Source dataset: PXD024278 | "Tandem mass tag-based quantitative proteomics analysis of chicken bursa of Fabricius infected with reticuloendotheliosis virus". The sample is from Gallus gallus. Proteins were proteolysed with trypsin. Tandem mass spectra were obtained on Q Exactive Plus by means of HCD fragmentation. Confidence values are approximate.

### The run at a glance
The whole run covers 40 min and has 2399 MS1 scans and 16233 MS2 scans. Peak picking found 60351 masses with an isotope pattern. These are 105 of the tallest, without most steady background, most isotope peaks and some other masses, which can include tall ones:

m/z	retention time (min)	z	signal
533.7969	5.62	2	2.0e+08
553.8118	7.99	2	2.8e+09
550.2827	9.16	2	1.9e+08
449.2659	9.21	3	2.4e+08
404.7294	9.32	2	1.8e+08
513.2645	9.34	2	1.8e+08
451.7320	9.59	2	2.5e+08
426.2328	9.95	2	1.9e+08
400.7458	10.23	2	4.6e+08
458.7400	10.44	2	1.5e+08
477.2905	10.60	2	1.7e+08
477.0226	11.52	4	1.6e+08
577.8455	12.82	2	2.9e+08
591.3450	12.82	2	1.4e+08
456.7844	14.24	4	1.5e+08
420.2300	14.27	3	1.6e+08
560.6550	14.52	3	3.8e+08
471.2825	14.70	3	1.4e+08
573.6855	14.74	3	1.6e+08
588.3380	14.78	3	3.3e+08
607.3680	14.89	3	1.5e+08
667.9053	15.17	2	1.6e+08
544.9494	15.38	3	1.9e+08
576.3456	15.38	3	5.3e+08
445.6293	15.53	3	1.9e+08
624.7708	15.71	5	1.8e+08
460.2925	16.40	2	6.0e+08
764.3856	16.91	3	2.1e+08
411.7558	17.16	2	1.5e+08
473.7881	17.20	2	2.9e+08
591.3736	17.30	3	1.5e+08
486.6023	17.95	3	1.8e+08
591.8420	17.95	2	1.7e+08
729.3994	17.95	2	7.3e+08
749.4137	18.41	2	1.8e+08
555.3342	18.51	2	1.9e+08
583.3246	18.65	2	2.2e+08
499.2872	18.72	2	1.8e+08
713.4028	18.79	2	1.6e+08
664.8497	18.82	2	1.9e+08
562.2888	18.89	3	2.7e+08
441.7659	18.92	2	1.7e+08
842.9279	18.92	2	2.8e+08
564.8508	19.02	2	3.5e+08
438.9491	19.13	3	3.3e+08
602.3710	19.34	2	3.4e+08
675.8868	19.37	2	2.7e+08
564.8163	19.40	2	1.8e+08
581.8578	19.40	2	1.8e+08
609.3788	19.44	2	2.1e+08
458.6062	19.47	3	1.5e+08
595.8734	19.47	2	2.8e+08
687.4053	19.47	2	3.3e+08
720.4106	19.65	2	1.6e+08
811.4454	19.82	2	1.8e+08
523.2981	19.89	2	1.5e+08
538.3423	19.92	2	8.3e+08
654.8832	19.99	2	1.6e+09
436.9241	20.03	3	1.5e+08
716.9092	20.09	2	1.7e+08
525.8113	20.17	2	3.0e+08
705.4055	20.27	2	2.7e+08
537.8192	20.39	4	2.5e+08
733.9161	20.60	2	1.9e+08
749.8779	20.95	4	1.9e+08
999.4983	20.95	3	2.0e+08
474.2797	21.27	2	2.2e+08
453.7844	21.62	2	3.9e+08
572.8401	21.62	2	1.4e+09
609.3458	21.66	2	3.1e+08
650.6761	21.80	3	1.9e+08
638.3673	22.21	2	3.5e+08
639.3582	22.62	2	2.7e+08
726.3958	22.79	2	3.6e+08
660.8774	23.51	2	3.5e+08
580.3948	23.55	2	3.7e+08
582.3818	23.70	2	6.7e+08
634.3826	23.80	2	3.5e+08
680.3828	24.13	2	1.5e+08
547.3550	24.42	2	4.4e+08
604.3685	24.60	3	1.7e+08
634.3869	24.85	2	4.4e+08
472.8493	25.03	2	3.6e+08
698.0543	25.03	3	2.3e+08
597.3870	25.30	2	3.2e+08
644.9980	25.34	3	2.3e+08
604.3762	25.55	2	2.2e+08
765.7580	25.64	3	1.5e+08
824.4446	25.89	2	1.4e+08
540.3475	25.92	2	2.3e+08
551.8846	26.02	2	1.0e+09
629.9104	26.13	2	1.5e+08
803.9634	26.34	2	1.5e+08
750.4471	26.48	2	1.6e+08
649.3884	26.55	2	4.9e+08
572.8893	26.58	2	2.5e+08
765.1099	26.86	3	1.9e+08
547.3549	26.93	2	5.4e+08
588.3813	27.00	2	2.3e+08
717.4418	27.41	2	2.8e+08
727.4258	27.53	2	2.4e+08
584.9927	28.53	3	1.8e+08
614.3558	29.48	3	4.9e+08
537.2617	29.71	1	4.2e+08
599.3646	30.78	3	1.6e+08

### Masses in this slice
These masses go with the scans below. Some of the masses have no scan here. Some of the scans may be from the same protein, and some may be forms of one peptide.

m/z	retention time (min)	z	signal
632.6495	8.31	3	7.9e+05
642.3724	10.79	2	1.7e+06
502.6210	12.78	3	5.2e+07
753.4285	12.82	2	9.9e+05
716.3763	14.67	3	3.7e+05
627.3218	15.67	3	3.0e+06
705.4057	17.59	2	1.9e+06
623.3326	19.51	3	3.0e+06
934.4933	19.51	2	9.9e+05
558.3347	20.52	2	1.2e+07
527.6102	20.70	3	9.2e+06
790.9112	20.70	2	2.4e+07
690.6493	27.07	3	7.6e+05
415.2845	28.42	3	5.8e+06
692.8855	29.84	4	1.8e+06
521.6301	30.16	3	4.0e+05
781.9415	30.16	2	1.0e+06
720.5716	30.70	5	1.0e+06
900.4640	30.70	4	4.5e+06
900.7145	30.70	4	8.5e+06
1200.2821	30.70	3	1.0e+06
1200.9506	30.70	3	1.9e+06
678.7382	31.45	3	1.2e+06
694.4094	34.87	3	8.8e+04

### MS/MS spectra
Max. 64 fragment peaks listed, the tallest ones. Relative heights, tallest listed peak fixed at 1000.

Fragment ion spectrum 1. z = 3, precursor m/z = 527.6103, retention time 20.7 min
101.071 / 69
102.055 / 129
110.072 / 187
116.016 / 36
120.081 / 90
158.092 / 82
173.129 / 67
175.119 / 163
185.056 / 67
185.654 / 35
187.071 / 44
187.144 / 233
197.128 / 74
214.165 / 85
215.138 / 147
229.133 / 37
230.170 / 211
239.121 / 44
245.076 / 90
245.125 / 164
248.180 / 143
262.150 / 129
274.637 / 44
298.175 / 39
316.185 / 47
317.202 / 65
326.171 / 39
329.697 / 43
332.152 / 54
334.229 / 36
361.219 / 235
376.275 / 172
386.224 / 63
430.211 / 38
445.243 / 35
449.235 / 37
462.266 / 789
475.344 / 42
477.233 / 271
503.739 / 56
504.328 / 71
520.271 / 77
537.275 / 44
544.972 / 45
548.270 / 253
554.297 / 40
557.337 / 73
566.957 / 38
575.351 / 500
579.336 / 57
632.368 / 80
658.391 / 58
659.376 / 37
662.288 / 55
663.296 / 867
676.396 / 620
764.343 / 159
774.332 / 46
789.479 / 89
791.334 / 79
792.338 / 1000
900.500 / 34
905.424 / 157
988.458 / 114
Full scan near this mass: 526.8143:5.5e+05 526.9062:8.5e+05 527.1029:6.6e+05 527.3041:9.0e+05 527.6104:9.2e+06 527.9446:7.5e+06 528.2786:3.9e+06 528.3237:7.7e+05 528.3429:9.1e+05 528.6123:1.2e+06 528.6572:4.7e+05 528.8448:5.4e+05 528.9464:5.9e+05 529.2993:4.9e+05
Interpreted peaks: y1 at 175.119; y2 at 262.150; y3 at 361.219; y4 at 462.266; y5 at 575.351; y6 at 676.396; y7 at 789.479; b1 at 317.202; b2 at 477.233; b3 at 548.270; b4 at 663.296; b5 at 792.338; b6 at 905.424; y1-NH3 at 158.092; y2-NH3 at 245.125; y4-NH3 at 445.243; y5-H2O at 557.337; y6-H2O at 658.391; y6-NH3 at 659.376; y6-H2O^2 at 329.697; b5-H2O at 774.332; b7-H2O at 988.458; a2 at 449.235; a3 at 520.271; a5 at 764.343; int(AD) at 187.071; int(LT-CO) at 187.144; int(LT-H2O) at 197.128; int(LT) at 215.138; int(DE) at 245.076; int(TLT-H2O) at 298.175; int(TLT) at 316.185; immonium E at 102.055; tag ion at 230.170
ID: (tmt)-SC(cam)ADELTLTVSR
Conf.: secure
Runners-up: none

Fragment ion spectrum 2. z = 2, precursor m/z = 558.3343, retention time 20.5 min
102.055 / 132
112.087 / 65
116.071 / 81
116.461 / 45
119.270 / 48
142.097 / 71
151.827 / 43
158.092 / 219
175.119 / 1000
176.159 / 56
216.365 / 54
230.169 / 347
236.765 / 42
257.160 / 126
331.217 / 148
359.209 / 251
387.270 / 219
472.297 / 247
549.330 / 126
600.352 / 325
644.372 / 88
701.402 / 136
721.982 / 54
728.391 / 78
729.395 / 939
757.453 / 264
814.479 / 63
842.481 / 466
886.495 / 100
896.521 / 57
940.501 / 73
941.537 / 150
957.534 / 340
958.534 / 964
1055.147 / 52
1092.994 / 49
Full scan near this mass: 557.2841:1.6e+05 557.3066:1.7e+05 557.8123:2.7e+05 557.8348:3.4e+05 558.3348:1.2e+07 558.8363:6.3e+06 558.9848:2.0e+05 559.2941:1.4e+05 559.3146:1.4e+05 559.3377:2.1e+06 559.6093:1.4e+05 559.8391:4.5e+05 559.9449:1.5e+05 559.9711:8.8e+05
Interpreted peaks: y1 at 175.119; y3 at 387.270; y5 at 644.372; y6 at 757.453; b1 at 359.209; b2 at 472.297; b3 at 600.352; b4 at 729.395; b5 at 842.481; b6 at 941.537; y1-NH3 at 158.092; y2-NH3 at 257.160; a1 at 331.217; a4 at 701.402; a5 at 814.479; p-H2O^2 at 549.330; immonium E at 102.055; immonium R-NH3 at 112.087; tag ion at 230.169
ID: (tmt)-ELQELVR
Conf.: secure
Runners-up: none

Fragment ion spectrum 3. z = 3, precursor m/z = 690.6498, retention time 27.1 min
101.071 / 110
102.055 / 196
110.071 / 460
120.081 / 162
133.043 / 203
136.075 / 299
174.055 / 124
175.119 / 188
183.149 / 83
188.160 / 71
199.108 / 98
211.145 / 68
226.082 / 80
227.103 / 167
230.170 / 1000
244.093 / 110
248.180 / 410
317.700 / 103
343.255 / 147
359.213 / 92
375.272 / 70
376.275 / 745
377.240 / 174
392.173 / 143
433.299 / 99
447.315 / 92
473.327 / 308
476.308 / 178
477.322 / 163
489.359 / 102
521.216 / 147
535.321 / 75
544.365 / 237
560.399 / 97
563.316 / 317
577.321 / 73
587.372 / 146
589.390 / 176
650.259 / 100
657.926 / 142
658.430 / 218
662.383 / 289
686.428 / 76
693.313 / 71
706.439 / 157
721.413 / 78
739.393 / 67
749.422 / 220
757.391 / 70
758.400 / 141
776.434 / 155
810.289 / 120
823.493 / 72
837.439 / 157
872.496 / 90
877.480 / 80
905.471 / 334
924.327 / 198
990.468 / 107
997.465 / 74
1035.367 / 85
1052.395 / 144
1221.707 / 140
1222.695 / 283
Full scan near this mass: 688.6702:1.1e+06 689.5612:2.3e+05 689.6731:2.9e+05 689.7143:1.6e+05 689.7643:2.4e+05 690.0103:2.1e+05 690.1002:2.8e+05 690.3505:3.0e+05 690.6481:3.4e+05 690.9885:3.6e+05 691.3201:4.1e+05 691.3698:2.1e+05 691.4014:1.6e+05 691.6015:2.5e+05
Interpreted peaks: y1 at 175.119; y3 at 392.173; y4 at 521.216; y5 at 650.259; y6 at 810.289; y7 at 924.327; y8 at 1052.395; b1 at 377.240; b2 at 563.316; b3 at 662.383; b4 at 776.434; b5 at 905.471; y8-NH3 at 1035.367; a2 at 535.321; a5 at 877.480; immonium Q at 101.071; immonium E at 102.055; immonium F at 120.081; immonium C(cam) at 133.043; tag ion at 230.170
ID: (tmt)-FWVNELQNC(cam)EEGC(cam)R
Conf.: secure
Runners-up: none

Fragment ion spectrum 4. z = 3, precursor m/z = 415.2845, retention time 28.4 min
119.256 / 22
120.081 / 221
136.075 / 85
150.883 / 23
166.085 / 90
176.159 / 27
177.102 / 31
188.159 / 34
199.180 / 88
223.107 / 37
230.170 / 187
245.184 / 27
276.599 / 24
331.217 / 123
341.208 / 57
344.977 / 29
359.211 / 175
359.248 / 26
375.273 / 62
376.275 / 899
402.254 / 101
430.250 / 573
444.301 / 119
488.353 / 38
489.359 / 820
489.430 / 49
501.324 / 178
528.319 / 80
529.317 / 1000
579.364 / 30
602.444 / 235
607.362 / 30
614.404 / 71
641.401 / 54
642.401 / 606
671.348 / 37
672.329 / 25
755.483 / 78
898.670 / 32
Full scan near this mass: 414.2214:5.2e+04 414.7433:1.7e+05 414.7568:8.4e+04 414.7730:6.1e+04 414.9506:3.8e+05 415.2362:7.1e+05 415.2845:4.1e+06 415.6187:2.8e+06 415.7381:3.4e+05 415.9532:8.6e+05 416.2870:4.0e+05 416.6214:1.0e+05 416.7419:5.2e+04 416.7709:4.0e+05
Interpreted peaks: y1 at 376.275; y2 at 489.359; y2^2 at 245.184; y3 at 602.444; b1 at 359.211; b2 at 430.250; b3 at 529.317; b4 at 642.401; b5 at 755.483; y1-NH3 at 359.248; a1 at 331.217; a2 at 402.254; a3 at 501.324; a4 at 614.404; tag ion at 230.170
ID: (tmt)-EAVLLLK(tmt)
Conf.: uncertain
Runners-up: (tmt)-EAVILLK(tmt) (outside chance)
The I/L forms fit the peaks equally well.

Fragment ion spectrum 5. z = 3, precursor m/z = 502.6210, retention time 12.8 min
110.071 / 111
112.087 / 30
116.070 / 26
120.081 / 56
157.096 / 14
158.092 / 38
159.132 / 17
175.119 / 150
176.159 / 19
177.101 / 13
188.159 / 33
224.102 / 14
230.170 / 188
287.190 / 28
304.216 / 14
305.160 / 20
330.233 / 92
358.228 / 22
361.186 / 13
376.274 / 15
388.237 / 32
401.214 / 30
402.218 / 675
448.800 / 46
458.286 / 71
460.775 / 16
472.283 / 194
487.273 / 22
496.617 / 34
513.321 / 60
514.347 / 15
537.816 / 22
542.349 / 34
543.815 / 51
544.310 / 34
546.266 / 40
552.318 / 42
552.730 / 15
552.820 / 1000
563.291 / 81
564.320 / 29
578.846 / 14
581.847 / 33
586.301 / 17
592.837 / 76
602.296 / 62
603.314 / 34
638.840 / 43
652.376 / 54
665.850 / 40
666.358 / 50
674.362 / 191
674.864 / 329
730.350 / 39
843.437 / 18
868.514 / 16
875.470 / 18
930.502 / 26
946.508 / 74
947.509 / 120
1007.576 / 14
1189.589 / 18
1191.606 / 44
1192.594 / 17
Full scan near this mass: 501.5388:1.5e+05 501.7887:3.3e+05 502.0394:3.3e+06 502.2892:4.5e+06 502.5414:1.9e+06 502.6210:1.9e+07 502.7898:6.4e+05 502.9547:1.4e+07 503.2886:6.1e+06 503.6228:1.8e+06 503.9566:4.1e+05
Interpreted peaks: y1 at 175.119; y5 at 563.291; y6^2 at 460.775; y7 at 1007.576; y8^2 at 552.820; b1 at 287.190; b2 at 402.218; b4 at 586.301; b5^2 at 472.283; b7^2 at 564.320; b8^2 at 592.837; b9^2 at 666.358; y1-NH3 at 158.092; y2-NH3 at 305.160; y5-NH3 at 546.266; y8-H2O^2 at 543.815; y8-NH3^2 at 544.310; p-H2O^3 at 496.617; int(PSK(tmt)) at 542.349; immonium R-NH3 at 112.087; immonium F at 120.081; tag ion at 230.170
ID: (tmt)-GDPSK(tmt)PSGFR
Conf.: secure
Runners-up: none

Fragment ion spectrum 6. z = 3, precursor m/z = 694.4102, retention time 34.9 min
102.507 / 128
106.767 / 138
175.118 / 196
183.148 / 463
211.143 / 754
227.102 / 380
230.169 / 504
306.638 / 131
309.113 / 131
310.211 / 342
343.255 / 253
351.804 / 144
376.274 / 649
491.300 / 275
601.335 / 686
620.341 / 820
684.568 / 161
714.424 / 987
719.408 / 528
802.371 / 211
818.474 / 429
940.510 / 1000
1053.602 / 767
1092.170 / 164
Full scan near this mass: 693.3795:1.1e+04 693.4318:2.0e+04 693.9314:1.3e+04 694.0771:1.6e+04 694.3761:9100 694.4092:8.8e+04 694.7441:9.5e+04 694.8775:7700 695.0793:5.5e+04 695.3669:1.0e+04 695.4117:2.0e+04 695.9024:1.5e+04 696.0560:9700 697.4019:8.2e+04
Interpreted peaks: y1 at 376.274; y2 at 491.300; y3 at 620.341; y4 at 719.408; y5 at 818.474; b1 at 343.255; b3 at 601.335; b4 at 714.424; b6 at 940.510; b7 at 1053.602; int(IP-CO) at 183.148; int(IP) at 211.143; int(PE) at 227.102; int(PLV) at 310.211; tag ion at 230.169
ID: (tmt)-IEEIPELPLVVEDK(tmt)
Conf.: secure
Runners-up: none

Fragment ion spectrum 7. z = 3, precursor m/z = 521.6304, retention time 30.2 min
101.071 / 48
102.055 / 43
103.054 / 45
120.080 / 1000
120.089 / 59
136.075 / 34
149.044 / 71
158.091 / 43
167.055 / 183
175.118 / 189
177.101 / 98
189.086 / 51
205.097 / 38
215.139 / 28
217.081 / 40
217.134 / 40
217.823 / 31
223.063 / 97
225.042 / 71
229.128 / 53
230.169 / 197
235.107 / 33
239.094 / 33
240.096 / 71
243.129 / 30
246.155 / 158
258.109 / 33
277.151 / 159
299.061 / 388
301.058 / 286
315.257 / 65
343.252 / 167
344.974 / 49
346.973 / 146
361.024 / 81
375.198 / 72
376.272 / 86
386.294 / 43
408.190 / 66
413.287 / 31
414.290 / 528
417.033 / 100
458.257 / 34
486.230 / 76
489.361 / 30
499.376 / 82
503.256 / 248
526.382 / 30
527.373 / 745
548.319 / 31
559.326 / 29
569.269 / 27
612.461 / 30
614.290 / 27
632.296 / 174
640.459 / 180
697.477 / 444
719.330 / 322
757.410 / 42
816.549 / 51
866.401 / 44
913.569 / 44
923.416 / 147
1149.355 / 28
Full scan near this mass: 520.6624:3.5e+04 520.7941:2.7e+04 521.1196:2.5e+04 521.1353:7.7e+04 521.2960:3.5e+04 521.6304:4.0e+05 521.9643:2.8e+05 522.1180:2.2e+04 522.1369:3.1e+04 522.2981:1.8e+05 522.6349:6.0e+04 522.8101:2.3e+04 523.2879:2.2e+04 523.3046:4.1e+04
Interpreted peaks: y1 at 175.118; y2 at 246.155; y3 at 375.198; y4 at 503.256; y5 at 632.296; y6 at 719.330; y7 at 866.401; y8 at 923.416; b1 at 343.252; b2 at 414.290; b3 at 527.373; b4 at 640.459; b5 at 697.477; y1-NH3 at 158.091; y2-NH3 at 229.128; y4-NH3 at 486.230; y4-H2O^2 at 243.129; y5-H2O at 614.290; b7-H2O at 913.569; a1 at 315.257; a2 at 386.294; a3 at 499.376; a4 at 612.461; int(GF-CO) at 177.101; int(SE-CO) at 189.086; int(GF) at 205.097; int(SE) at 217.081; int(FS) at 235.107; int(EQ-H2O) at 240.096; int(EQ) at 258.109; immonium Q at 101.071; immonium E at 102.055; immonium F at 120.080; tag ion at 230.169
ID: (tmt)-LALLGFSEQEAR
Conf.: secure
Runners-up: none

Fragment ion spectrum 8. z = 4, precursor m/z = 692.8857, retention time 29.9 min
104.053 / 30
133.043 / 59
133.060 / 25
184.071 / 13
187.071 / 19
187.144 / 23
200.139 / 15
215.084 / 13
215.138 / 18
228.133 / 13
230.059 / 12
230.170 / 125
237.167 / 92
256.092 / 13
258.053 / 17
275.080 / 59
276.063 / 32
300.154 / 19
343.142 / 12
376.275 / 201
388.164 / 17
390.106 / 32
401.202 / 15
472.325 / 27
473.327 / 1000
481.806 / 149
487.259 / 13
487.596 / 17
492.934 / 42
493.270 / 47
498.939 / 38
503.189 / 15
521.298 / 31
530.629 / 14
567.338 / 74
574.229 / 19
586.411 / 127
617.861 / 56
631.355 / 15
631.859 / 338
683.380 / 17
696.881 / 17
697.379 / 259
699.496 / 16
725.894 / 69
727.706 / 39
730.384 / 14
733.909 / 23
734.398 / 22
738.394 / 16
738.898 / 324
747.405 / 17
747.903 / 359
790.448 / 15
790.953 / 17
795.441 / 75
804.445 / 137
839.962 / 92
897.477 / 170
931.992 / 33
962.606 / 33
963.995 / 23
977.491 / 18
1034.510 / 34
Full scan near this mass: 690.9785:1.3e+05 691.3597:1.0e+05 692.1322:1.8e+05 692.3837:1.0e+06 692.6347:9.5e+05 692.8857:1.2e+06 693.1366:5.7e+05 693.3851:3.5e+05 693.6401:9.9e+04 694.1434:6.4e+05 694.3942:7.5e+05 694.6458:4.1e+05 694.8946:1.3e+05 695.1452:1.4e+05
Interpreted peaks: nothing assigned
ID: none found

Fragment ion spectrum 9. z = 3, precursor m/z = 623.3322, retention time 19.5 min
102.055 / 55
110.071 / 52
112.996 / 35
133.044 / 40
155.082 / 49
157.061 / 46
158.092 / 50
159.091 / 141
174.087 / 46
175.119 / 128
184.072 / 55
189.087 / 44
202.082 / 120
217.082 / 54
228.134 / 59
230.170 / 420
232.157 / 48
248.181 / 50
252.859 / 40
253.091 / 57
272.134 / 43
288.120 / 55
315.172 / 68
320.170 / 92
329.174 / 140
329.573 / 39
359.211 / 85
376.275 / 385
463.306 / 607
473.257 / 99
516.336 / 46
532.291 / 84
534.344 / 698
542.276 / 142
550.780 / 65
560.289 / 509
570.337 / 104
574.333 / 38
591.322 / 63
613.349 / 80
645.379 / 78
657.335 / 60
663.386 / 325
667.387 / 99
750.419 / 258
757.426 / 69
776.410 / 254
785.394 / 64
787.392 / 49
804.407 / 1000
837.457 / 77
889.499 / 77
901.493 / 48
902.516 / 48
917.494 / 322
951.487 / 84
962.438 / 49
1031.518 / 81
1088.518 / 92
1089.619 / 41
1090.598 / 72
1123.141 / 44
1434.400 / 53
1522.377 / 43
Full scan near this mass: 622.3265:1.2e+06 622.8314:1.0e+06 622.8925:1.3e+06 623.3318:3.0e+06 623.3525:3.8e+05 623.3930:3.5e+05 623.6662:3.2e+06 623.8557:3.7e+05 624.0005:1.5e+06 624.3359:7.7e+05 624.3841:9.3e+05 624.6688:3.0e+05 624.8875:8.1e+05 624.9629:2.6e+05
Interpreted peaks: y1 at 376.275; y2 at 463.306; y2^2 at 232.157; y3 at 534.344; y4 at 663.386; y5 at 750.419; y6 at 837.457; y7 at 951.487; b1 at 359.211; b2 at 473.257; b3 at 560.289; b4 at 657.335; b5 at 804.407; b6 at 917.494; y3-H2O at 516.336; y4-H2O at 645.379; b3-H2O at 542.276; b5-NH3 at 787.392; a3 at 532.291; a5 at 776.410; a6 at 889.499; int(NS-CO) at 174.087; int(NS-H2O) at 184.072; int(SE-CO) at 189.087; int(NS) at 202.082; int(SE) at 217.082; int(LN) at 228.134; int(SEA) at 288.120; immonium E at 102.055; tag ion at 230.170
ID: (tmt)-ENSPFLNSSEASK(tmt)
Conf.: secure
Runners-up: none

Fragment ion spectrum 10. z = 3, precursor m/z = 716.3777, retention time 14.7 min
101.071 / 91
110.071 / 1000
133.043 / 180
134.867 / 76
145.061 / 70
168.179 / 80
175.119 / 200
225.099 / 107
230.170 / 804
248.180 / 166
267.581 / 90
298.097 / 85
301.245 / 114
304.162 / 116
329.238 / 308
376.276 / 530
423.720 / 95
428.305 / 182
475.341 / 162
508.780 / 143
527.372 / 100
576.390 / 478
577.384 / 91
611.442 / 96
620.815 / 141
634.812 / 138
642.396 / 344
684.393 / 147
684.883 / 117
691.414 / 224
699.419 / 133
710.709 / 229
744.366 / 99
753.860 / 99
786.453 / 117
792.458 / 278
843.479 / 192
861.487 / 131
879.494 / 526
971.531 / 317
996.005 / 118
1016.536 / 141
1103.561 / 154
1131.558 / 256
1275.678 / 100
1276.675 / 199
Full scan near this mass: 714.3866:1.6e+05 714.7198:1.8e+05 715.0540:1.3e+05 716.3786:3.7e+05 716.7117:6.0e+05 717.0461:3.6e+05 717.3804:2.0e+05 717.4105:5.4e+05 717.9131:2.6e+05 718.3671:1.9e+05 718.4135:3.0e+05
Interpreted peaks: y1 at 376.276; y2 at 475.341; y3 at 576.390; y4 at 691.414; y5 at 792.458; y6 at 879.494; y7^2 at 508.780; b1 at 329.238; b2 at 428.305; b3 at 527.372; b4 at 642.396; b5 at 699.419; b6 at 786.453; b7 at 843.479; b8 at 971.531; b9 at 1131.558; b10^2 at 634.812; y6-H2O at 861.487; a1 at 301.245; a9 at 1103.561; int(GS) at 145.061; int(HS) at 225.099; int(C(cam)H) at 298.097; immonium Q at 101.071; immonium H at 110.071; immonium C(cam) at 133.043; tag ion at 230.170
ID: (tmt)-VVVDGSGQC(cam)HSTDTVK(tmt)
Conf.: secure
Runners-up: none

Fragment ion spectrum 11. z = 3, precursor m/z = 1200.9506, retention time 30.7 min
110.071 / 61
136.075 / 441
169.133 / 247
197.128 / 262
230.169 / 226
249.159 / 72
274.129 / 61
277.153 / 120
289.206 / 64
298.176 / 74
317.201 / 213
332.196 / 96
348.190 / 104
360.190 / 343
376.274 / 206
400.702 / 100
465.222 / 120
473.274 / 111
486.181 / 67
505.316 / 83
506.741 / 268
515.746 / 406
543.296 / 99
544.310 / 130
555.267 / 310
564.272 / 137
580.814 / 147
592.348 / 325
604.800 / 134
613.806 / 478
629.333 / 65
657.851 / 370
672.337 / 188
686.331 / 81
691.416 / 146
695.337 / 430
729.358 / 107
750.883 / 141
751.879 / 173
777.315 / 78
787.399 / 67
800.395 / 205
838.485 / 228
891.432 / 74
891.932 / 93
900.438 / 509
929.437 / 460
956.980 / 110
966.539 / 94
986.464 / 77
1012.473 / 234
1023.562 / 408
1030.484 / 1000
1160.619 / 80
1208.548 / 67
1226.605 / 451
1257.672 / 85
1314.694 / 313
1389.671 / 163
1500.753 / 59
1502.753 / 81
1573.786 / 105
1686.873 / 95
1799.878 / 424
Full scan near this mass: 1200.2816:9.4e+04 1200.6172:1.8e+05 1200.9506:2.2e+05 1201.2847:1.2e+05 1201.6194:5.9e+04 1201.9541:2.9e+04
Interpreted peaks: y1 at 376.274; y2 at 505.316; y3 at 592.348; y4 at 691.416; y5 at 838.485; y6 at 966.539; y7 at 1023.562; y8 at 1160.619; y8^2 at 580.814; y9 at 1257.672; y10 at 1314.694; y10^2 at 657.851; y12 at 1500.753; y12^2 at 750.883; y15 at 1799.878; y15^2 at 900.438; y16^2 at 956.980; b1 at 317.201; b3 at 543.296; b4 at 672.337; b5 at 729.358; b6 at 800.395; b7 at 929.437; b8 at 1030.484; b10 at 1226.605; b11 at 1389.671; b12 at 1502.753; b13 at 1573.786; b14 at 1686.873; y15-H2O^2 at 891.432; y15-NH3^2 at 891.932; b8-H2O at 1012.473; a1 at 289.206; int(PV-CO) at 169.133; int(PV) at 197.128; int(YL-CO) at 249.159; int(YL) at 277.153; int(TPV) at 298.176; int(YLA) at 348.190; int(PVY) at 360.190; int(PVYL) at 473.274; int(PSDAD) at 486.181; int(PVYLA) at 544.310; immonium H at 110.071; immonium Y at 136.075; tag ion at 230.169
ID: (tmt)-SPEEGAETPVYLALLPSDADGPHGQFVSEK(tmt) picked at isotope +2
Conf.: secure
Runners-up: none

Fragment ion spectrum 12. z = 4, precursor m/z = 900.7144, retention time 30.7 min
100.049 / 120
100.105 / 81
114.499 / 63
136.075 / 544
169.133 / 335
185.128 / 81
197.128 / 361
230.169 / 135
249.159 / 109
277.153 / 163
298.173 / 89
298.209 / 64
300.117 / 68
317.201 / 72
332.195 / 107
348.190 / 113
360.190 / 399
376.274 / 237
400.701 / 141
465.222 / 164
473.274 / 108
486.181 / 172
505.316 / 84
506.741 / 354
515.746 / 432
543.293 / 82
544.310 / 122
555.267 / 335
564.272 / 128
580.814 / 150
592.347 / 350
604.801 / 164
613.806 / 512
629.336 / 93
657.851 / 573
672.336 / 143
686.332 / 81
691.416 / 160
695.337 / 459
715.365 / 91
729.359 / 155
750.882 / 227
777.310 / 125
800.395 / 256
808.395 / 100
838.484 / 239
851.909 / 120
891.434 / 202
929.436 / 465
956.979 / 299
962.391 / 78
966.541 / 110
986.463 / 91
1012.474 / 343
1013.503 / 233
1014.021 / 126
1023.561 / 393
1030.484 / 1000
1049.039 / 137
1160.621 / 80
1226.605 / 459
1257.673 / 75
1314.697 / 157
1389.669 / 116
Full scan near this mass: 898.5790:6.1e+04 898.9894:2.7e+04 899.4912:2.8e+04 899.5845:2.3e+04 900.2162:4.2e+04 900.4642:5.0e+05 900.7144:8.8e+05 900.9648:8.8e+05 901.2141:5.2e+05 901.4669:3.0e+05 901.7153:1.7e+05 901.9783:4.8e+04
Interpreted peaks: y1 at 376.274; y2 at 505.316; y3 at 592.347; y4 at 691.416; y5 at 838.484; y6 at 966.541; y7 at 1023.561; y8 at 1160.621; y8^2 at 580.814; y9 at 1257.673; y9^2 at 629.336; y10 at 1314.697; y10^2 at 657.851; y11^2 at 715.365; y12^2 at 750.882; y13^2 at 808.395; y14^2 at 851.909; y16^2 at 956.979; y18^2 at 1049.039; b1 at 317.201; b3 at 543.293; b4 at 672.336; b5 at 729.359; b6 at 800.395; b7 at 929.436; b8 at 1030.484; b10 at 1226.605; b11 at 1389.669; y15-H2O^2 at 891.434; b8-H2O at 1012.474; int(PV-CO) at 169.133; int(LA) at 185.128; int(PV) at 197.128; int(YL-CO) at 249.159; int(YL) at 277.153; int(TPV) at 298.173; int(LAL) at 298.209; int(PSD) at 300.117; int(YLA) at 348.190; int(PVY) at 360.190; int(PVYL) at 473.274; int(PSDAD) at 486.181; int(PVYLA) at 544.310; immonium Y at 136.075; tag ion at 230.169
ID: (tmt)-SPEEGAETPVYLALLPSDADGPHGQFVSEK(tmt) picked at isotope +1
Conf.: secure
Runners-up: none

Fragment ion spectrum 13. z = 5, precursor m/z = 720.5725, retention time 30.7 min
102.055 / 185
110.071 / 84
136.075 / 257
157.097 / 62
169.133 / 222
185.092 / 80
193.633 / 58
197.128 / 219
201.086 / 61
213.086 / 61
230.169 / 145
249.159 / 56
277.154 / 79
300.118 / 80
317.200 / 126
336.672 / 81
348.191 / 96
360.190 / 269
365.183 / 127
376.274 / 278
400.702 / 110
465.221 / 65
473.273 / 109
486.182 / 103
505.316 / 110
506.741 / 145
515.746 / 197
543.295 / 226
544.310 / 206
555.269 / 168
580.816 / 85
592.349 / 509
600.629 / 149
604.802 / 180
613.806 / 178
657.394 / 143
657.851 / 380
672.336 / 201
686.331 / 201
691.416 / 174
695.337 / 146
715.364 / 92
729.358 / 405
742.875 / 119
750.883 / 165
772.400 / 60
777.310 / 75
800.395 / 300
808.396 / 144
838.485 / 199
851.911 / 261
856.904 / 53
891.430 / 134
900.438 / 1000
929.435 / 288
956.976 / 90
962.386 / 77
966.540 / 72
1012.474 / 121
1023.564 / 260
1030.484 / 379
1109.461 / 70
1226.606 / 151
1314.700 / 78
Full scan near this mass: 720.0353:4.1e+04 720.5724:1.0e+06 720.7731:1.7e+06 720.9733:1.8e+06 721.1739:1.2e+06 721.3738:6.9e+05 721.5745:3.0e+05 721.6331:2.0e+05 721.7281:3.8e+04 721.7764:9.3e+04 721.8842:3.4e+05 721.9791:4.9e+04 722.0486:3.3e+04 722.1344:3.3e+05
Interpreted peaks: y1 at 376.274; y2 at 505.316; y3 at 592.349; y4 at 691.416; y5 at 838.485; y6 at 966.540; y7 at 1023.564; y8^2 at 580.816; y10 at 1314.700; y10^2 at 657.851; y11^2 at 715.364; y12^2 at 750.883; y13^2 at 808.396; y14^2 at 851.911; y15^2 at 900.438; y15^3 at 600.629; y16^2 at 956.976; b1 at 317.200; b3 at 543.295; b4 at 672.336; b5 at 729.358; b6 at 800.395; b7 at 929.435; b8 at 1030.484; b10 at 1226.606; y15-H2O^2 at 891.430; b8-H2O at 1012.474; a6 at 772.400; int(PS-CO) at 157.097; int(PV-CO) at 169.133; int(PS) at 185.092; int(PV) at 197.128; int(AE) at 201.086; int(YL-CO) at 249.159; int(YL) at 277.154; int(PSD) at 300.118; int(YLA) at 348.191; int(PVY) at 360.190; int(PVYL) at 473.273; int(PSDAD) at 486.182; int(PVYLA) at 544.310; int(PVYLAL) at 657.394; immonium E at 102.055; immonium H at 110.071; immonium Y at 136.075; tag ion at 230.169
ID: (tmt)-SPEEGAETPVYLALLPSDADGPHGQFVSEK(tmt)
Conf.: secure
Runners-up: none

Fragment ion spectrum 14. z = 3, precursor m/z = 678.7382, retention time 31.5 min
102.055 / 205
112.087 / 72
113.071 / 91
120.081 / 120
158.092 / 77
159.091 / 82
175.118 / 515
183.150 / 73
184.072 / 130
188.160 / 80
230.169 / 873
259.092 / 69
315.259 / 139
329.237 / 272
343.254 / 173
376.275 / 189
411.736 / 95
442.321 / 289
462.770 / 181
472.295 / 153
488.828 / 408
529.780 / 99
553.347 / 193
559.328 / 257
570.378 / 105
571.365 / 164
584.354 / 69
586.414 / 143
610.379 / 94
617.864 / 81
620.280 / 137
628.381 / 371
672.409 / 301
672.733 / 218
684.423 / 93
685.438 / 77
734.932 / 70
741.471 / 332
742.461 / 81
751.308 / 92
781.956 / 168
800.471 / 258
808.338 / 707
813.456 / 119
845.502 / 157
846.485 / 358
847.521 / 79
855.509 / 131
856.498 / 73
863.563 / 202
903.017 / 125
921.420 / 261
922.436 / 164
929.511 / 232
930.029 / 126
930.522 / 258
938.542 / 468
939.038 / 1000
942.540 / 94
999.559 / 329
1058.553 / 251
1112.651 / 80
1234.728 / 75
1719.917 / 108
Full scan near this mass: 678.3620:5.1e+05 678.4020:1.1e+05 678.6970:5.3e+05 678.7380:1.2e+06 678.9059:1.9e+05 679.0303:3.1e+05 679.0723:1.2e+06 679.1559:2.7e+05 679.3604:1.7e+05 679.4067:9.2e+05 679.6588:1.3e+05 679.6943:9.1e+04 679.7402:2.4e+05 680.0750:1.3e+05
Interpreted peaks: y1 at 376.275; y5^2 at 488.828; y6^2 at 553.347; y10^2 at 781.956; b2 at 472.295; b3 at 559.328; b4 at 672.409; b6 at 929.511; b7 at 1058.553; b9-H2O^2 at 734.932; p-H2O^3 at 672.733; immonium E at 102.055; tag ion at 230.169; b6 iso1 at 930.522
ID: (tmt)-ELSLEQEAK(tmt)ATK(tmt)
Conf.: uncertain
Runners-up: none
Likely interfering peptide: (tmt)-VIEGLNSGLLGMC(cam)VGER [z=3] - y1 at 175.118; b2 at 442.321; b3 at 571.365; y5 at 620.280; b4 at 628.381; b5 at 741.471; y7 at 808.338; b6 at 855.509; y8 at 921.420; b7 at 942.540; b8 at 999.559; b9 at 1112.651

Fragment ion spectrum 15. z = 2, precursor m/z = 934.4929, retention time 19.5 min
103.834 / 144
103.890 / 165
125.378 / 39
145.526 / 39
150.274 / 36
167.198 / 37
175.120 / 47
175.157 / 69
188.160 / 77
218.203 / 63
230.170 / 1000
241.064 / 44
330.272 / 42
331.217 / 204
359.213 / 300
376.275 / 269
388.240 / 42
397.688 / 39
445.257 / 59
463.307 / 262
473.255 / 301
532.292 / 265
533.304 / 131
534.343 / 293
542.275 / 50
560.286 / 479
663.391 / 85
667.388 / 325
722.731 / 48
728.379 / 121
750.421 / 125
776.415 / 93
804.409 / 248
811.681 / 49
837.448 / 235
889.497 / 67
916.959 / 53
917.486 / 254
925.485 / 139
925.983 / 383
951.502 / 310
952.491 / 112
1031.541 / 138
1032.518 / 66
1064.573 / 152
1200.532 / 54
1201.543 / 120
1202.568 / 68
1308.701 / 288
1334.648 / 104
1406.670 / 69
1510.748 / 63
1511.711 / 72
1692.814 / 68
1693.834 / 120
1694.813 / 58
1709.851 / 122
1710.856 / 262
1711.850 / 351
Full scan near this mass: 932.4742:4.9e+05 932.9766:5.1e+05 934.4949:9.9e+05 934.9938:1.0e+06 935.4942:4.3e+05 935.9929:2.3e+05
Same neutral mass as scan 9, at another charge and at about the same time. Shared peaks include that scan's b6, y1, y2, y3, y4, y5, y6 and y7.
Interpreted peaks: y1 at 376.275; y2 at 463.307; y3 at 534.343; y4 at 663.391; y5 at 750.421; y6 at 837.448; y7 at 951.502; y8 at 1064.573; y10 at 1308.701; b1 at 359.213; b2 at 473.255; b3 at 560.286; b5 at 804.409; b6 at 917.486; b7 at 1031.541; b10 at 1334.648; b3-H2O at 542.275; a1 at 331.217; a2 at 445.257; a3 at 532.292; a5 at 776.415; a6 at 889.497; p-H2O^2 at 925.485; p-NH3^2 at 925.983; tag ion at 230.170
ID: (tmt)-ENSPFLNSSEASK(tmt)
Conf.: secure
Runners-up: none

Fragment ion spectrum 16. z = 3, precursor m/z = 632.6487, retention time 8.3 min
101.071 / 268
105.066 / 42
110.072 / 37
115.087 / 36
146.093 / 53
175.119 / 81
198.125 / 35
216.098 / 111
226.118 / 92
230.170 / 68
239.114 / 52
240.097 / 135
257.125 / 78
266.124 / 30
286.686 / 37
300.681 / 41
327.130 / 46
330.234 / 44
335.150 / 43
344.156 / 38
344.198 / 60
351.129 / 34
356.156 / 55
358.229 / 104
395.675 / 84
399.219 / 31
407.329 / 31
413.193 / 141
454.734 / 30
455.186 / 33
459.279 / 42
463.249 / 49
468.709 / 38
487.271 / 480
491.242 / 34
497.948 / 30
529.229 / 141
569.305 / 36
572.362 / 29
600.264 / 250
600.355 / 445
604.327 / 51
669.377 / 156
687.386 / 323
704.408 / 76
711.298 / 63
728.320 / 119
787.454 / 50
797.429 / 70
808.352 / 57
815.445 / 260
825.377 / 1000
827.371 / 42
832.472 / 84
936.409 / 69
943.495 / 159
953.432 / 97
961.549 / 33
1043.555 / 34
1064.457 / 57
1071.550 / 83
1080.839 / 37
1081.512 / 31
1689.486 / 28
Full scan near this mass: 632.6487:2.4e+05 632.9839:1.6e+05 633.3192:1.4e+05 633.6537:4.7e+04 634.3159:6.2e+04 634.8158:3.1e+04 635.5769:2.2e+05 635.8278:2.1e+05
Interpreted peaks: y1 at 175.119; y2 at 335.150; y4 at 529.229; y5 at 600.264; y6 at 728.320; y7 at 825.377; y7^2 at 413.193; y8 at 953.432; b1 at 358.229; b2 at 487.271; b3 at 600.355; b4 at 687.386; b5 at 815.445; b6 at 943.495; b7 at 1071.550; y3-NH3 at 455.186; y6-NH3 at 711.298; y6-NH3^2 at 356.156; y7-NH3 at 808.352; y8-NH3 at 936.409; y8-NH3^2 at 468.709; y9-NH3 at 1064.457; b4-H2O at 669.377; b5-H2O at 797.429; a1 at 330.234; a2 at 459.279; a3 at 572.362; a5 at 787.454; int(QP-CO) at 198.125; int(SQ) at 216.098; int(QP) at 226.118; int(QQ) at 257.125; int(AGH) at 266.124; int(SQQ) at 344.156; immonium Q at 101.071; immonium H at 110.072; tag ion at 230.170
ID: (tmt)-QELSQQQPQAGHC(cam)R
Conf.: secure
Runners-up: none

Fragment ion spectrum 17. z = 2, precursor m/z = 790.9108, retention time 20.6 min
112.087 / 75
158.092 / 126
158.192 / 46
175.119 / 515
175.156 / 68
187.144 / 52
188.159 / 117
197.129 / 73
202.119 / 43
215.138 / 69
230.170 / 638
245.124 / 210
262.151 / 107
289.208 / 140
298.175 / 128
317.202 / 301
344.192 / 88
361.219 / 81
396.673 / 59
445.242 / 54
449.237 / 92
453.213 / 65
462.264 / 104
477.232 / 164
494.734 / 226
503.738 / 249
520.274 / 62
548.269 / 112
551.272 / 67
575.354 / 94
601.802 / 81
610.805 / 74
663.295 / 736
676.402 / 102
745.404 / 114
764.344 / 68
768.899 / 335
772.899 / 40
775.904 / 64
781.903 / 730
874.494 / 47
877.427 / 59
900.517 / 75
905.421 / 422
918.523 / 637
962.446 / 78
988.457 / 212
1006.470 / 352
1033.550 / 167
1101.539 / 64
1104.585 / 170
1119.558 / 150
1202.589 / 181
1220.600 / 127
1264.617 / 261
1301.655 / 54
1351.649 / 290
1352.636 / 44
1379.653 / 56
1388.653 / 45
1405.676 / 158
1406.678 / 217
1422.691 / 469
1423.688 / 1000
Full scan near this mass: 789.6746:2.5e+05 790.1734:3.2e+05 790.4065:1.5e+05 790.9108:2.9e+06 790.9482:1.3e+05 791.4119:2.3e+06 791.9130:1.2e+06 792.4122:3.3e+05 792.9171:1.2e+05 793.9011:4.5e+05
The same neutral mass as scan 1, at another charge and at about the same time. Recurring here: scan 1's b4, b6, y1, y2, y3, y4, y5 and y6.
Interpreted peaks: y1 at 175.119; y2 at 262.151; y3 at 361.219; y4 at 462.264; y5 at 575.354; y6 at 676.402; y8 at 918.523; y9 at 1033.550; y10 at 1104.585; y11 at 1264.617; b1 at 317.202; b2 at 477.232; b3 at 548.269; b4 at 663.295; b6 at 905.421; b7 at 1006.470; b8 at 1119.558; b9 at 1220.600; y1-NH3 at 158.092; y2-NH3 at 245.124; y3-NH3 at 344.192; y4-NH3 at 445.242; y8-H2O at 900.517; b7-H2O at 988.457; b8-H2O at 1101.539; b9-H2O at 1202.589; b10-H2O at 1301.655; a1 at 289.208; a2 at 449.237; a3 at 520.274; a6 at 877.427; p-H2O^2 at 781.903; int(LT-CO) at 187.144; int(LT-H2O) at 197.129; int(LT) at 215.138; immonium R-NH3 at 112.087; tag ion at 230.170
ID: (tmt)-SC(cam)ADELTLTVSR
Conf.: secure
Runners-up: none

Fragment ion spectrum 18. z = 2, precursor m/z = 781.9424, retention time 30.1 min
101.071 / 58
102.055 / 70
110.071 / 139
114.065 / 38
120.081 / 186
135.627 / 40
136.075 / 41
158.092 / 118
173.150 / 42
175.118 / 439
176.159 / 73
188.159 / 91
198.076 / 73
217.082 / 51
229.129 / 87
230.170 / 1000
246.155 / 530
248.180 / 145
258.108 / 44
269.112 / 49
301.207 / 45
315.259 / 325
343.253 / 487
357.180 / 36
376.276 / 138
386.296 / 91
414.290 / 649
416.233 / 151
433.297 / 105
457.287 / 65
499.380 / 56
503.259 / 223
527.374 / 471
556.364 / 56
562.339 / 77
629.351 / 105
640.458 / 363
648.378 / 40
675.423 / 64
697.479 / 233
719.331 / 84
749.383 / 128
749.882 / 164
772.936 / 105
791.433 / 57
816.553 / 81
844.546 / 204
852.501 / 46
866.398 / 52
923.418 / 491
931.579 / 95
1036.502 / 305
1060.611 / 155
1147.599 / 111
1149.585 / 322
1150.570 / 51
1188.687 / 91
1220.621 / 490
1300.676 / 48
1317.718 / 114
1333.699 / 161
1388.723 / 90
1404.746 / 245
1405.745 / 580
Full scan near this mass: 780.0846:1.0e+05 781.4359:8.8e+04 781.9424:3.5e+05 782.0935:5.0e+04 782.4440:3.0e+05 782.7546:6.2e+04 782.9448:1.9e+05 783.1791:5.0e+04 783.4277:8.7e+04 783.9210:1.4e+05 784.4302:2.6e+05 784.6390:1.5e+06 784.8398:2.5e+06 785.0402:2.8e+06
The same neutral mass as scan 7, in a different charge state and at about the same time. Recurring here: that scan's b4, b5, y1, y2, y4, y6, y7 and y8.
Interpreted peaks: y1 at 175.118; y2 at 246.155; y4 at 503.259; y6 at 719.331; y7 at 866.398; y8 at 923.418; y9 at 1036.502; y10 at 1149.585; y11 at 1220.621; b1 at 343.253; b2 at 414.290; b3 at 527.374; b4 at 640.458; b5 at 697.479; b6 at 844.546; b7 at 931.579; b8 at 1060.611; b9 at 1188.687; b10 at 1317.718; y1-NH3 at 158.092; y2-NH3 at 229.129; a1 at 315.259; a2 at 386.296; a3 at 499.380; a6 at 816.553; p-H2O^2 at 772.936; int(SE) at 217.082; int(EQ) at 258.108; immonium Q at 101.071; immonium E at 102.055; immonium F at 120.081; tag ion at 230.170
ID: (tmt)-LALLGFSEQEAR
Conf.: secure
Runners-up: none

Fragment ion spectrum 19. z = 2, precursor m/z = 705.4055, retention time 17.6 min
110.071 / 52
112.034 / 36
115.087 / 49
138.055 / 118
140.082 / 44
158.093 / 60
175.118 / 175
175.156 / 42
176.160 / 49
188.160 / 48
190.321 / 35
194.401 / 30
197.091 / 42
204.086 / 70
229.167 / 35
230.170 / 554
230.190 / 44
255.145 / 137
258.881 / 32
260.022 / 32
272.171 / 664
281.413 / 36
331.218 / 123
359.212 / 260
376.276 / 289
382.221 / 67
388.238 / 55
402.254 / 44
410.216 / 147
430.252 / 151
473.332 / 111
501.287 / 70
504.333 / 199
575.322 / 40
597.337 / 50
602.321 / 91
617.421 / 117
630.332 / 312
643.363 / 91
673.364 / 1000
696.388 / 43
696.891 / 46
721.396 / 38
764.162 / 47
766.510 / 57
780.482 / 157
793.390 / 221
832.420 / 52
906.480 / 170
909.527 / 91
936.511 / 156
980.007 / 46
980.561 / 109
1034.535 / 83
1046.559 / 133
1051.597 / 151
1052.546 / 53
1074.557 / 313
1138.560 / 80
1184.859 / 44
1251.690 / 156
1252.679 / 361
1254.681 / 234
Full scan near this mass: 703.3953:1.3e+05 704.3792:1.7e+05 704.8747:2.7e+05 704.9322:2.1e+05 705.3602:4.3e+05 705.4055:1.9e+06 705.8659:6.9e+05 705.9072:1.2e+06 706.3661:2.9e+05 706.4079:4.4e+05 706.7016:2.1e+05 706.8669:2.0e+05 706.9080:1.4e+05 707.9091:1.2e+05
Interpreted peaks: y1 at 376.276; y2 at 504.333; y3 at 617.421; y4 at 780.482; y5 at 909.527; y6 at 980.561; y7 at 1051.597; b1 at 359.212; b2 at 430.252; b3 at 501.287; b4 at 630.332; b5 at 793.390; b6 at 906.480; b7 at 1034.535; a1 at 331.218; a2 at 402.254; p-NH3^2 at 696.891; tag ion at 230.170
ID: (tmt)-EAAEYIQK(tmt)
Conf.: secure
Runners-up: none

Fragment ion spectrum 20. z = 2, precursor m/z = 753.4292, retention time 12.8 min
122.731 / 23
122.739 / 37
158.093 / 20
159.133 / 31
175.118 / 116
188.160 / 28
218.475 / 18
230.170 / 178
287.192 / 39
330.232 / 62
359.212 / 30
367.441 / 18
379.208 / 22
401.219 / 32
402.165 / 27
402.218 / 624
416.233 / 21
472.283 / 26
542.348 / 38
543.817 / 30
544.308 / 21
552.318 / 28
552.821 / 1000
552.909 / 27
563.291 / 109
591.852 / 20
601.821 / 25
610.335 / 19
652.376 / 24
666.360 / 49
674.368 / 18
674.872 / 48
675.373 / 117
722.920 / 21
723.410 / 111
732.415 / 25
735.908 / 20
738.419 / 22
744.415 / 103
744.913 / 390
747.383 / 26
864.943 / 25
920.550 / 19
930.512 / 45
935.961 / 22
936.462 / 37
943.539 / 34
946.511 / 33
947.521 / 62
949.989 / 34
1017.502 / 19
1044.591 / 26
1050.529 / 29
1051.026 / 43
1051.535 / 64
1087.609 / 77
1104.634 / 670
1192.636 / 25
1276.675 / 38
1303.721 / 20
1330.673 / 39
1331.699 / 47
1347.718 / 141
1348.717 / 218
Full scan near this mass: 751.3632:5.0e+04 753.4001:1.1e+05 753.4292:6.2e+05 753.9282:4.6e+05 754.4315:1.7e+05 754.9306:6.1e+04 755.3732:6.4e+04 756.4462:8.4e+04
The same neutral mass as scan 5, at another charge and at about the same time. The peaks in common include that scan's b1, b2, b5^2, y1, y5 and y8^2.
Interpreted peaks: y1 at 175.118; y3 at 379.208; y5 at 563.291; y6 at 920.550; y8 at 1104.634; y8^2 at 552.821; y9^2 at 610.335; b1 at 287.192; b2 at 402.218; b5^2 at 472.283; y1-NH3 at 158.093; y8-NH3 at 1087.609; y8-H2O^2 at 543.817; y8-NH3^2 at 544.308; y9-NH3^2 at 601.821; p-H2O^2 at 744.415; p-NH3^2 at 744.913; int(PSK(tmt)) at 542.348; tag ion at 230.170
ID: (tmt)-GDPSK(tmt)PSGFR
Conf.: probable
Runners-up: none

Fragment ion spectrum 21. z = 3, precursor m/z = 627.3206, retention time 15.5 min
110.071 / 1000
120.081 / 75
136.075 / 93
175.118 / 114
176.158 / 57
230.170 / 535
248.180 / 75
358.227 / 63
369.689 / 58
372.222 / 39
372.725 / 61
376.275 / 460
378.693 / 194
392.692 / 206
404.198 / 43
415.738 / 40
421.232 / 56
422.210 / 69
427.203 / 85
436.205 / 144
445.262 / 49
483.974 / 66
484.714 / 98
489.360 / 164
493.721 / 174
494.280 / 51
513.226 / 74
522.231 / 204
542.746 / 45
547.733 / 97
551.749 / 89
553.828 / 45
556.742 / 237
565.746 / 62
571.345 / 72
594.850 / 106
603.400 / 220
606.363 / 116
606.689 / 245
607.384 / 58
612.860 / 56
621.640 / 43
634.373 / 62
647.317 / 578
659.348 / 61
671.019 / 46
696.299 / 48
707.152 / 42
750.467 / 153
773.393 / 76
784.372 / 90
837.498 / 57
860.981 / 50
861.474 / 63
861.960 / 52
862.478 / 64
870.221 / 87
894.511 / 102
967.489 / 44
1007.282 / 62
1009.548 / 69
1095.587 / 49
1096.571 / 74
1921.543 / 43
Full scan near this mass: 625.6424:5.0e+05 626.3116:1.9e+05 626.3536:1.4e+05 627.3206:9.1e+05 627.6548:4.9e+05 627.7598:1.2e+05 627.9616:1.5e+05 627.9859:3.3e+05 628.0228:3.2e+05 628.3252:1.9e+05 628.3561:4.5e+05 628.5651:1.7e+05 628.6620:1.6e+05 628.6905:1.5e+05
Interpreted peaks: y1 at 376.275; y2 at 489.360; y3 at 603.400; y4 at 750.467; y5 at 837.498; y6 at 894.511; y7 at 1009.548; y8 at 1096.571; b1 at 358.227; b2 at 445.262; b4 at 647.317; b5 at 784.372; b5^2 at 392.692; b6^2 at 436.205; b7^2 at 493.721; b8^2 at 522.231; b9^2 at 565.746; b11^2 at 696.299; b6-H2O^2 at 427.203; b7-H2O^2 at 484.714; b8-H2O^2 at 513.226; b9-H2O^2 at 556.742; p-NH3^3 at 621.640; immonium H at 110.071; immonium F at 120.081; tag ion at 230.170
ID: (tmt)-QSSDHSN(deam)GSFNLK(tmt)
Conf.: secure
Runners-up: none

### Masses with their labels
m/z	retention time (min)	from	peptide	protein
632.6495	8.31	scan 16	(tmt)-QELSQQQPQAGHC(cam)R	SMURF2
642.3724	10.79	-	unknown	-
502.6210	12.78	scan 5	(tmt)-GDPSK(tmt)PSGFR	PDLIM1
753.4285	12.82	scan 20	(tmt)-GDPSK(tmt)PSGFR	PDLIM1
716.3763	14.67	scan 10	(tmt)-VVVDGSGQC(cam)HSTDTVK(tmt)	SMURF2
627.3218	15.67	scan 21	(tmt)-QSSDHSN(deam)GSFNLK(tmt)	GTF2E2
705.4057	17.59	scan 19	(tmt)-EAAEYIQK(tmt)	NUB1
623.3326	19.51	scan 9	(tmt)-ENSPFLNSSEASK(tmt)	SLC12A4
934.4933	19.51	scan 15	(tmt)-ENSPFLNSSEASK(tmt)	SLC12A4
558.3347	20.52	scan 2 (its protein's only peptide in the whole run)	(tmt)-ELQELVR	SIRT2 (rests on one peptide)
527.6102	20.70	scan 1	(tmt)-SC(cam)ADELTLTVSR	PDLIM1
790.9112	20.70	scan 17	(tmt)-SC(cam)ADELTLTVSR	PDLIM1
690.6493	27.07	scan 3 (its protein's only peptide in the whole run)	(tmt)-FWVNELQNC(cam)EEGC(cam)R	RAB24 (rests on one peptide)
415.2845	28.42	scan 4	(tmt)-EAVLLLK(tmt) (I or L uncertain)	RPL4
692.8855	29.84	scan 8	unknown	-
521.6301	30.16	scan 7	(tmt)-LALLGFSEQEAR	NUB1
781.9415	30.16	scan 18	(tmt)-LALLGFSEQEAR	NUB1
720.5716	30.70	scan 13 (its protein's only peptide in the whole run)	(tmt)-SPEEGAETPVYLALLPSDADGPHGQFVSEK(tmt)	CBR3 (rests on one peptide)
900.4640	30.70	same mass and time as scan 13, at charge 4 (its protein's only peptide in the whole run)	(tmt)-SPEEGAETPVYLALLPSDADGPHGQFVSEK(tmt)	CBR3 (rests on one peptide)
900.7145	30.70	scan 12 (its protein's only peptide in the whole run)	(tmt)-SPEEGAETPVYLALLPSDADGPHGQFVSEK(tmt) picked at isotope +1	CBR3 (rests on one peptide)
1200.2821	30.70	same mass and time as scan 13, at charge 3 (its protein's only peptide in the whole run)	(tmt)-SPEEGAETPVYLALLPSDADGPHGQFVSEK(tmt)	CBR3 (rests on one peptide)
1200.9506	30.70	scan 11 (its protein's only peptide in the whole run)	(tmt)-SPEEGAETPVYLALLPSDADGPHGQFVSEK(tmt) picked at isotope +2	CBR3 (rests on one peptide)
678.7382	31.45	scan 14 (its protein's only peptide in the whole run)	(tmt)-ELSLEQEAK(tmt)ATK(tmt) (uncertain)	ZNF469, if the peptide is right (rests on one peptide)
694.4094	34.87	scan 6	(tmt)-IEEIPELPLVVEDK(tmt)	RPL4

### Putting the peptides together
- Scans 1, 5, 17 and 20: 2 peptides of PDZ and LIM domain 1 (PDLIM1, A0A8V0ZLR0). These scans cover residues 72-83 and 285-294 of its 385 residues.
- Scans 4 and 6: 2 peptides of Ribosomal protein L4 (RPL4, A0A8V0Z4U8). These scans cover residues 145-158 and 167-173 of its 422 residues.
- Scans 7, 18 and 19: 2 peptides of Negative regulator of ubiquitin like proteins 1 (NUB1, E1BZ00). These scans cover residues 354-361 and 379-390 of its 611 residues.
- Scans 10 and 16: 2 peptides of E3 ubiquitin-protein ligase (SMURF2, A0A8V1AC55). These scans cover residues 39-54 and 396-409 of its 763 residues.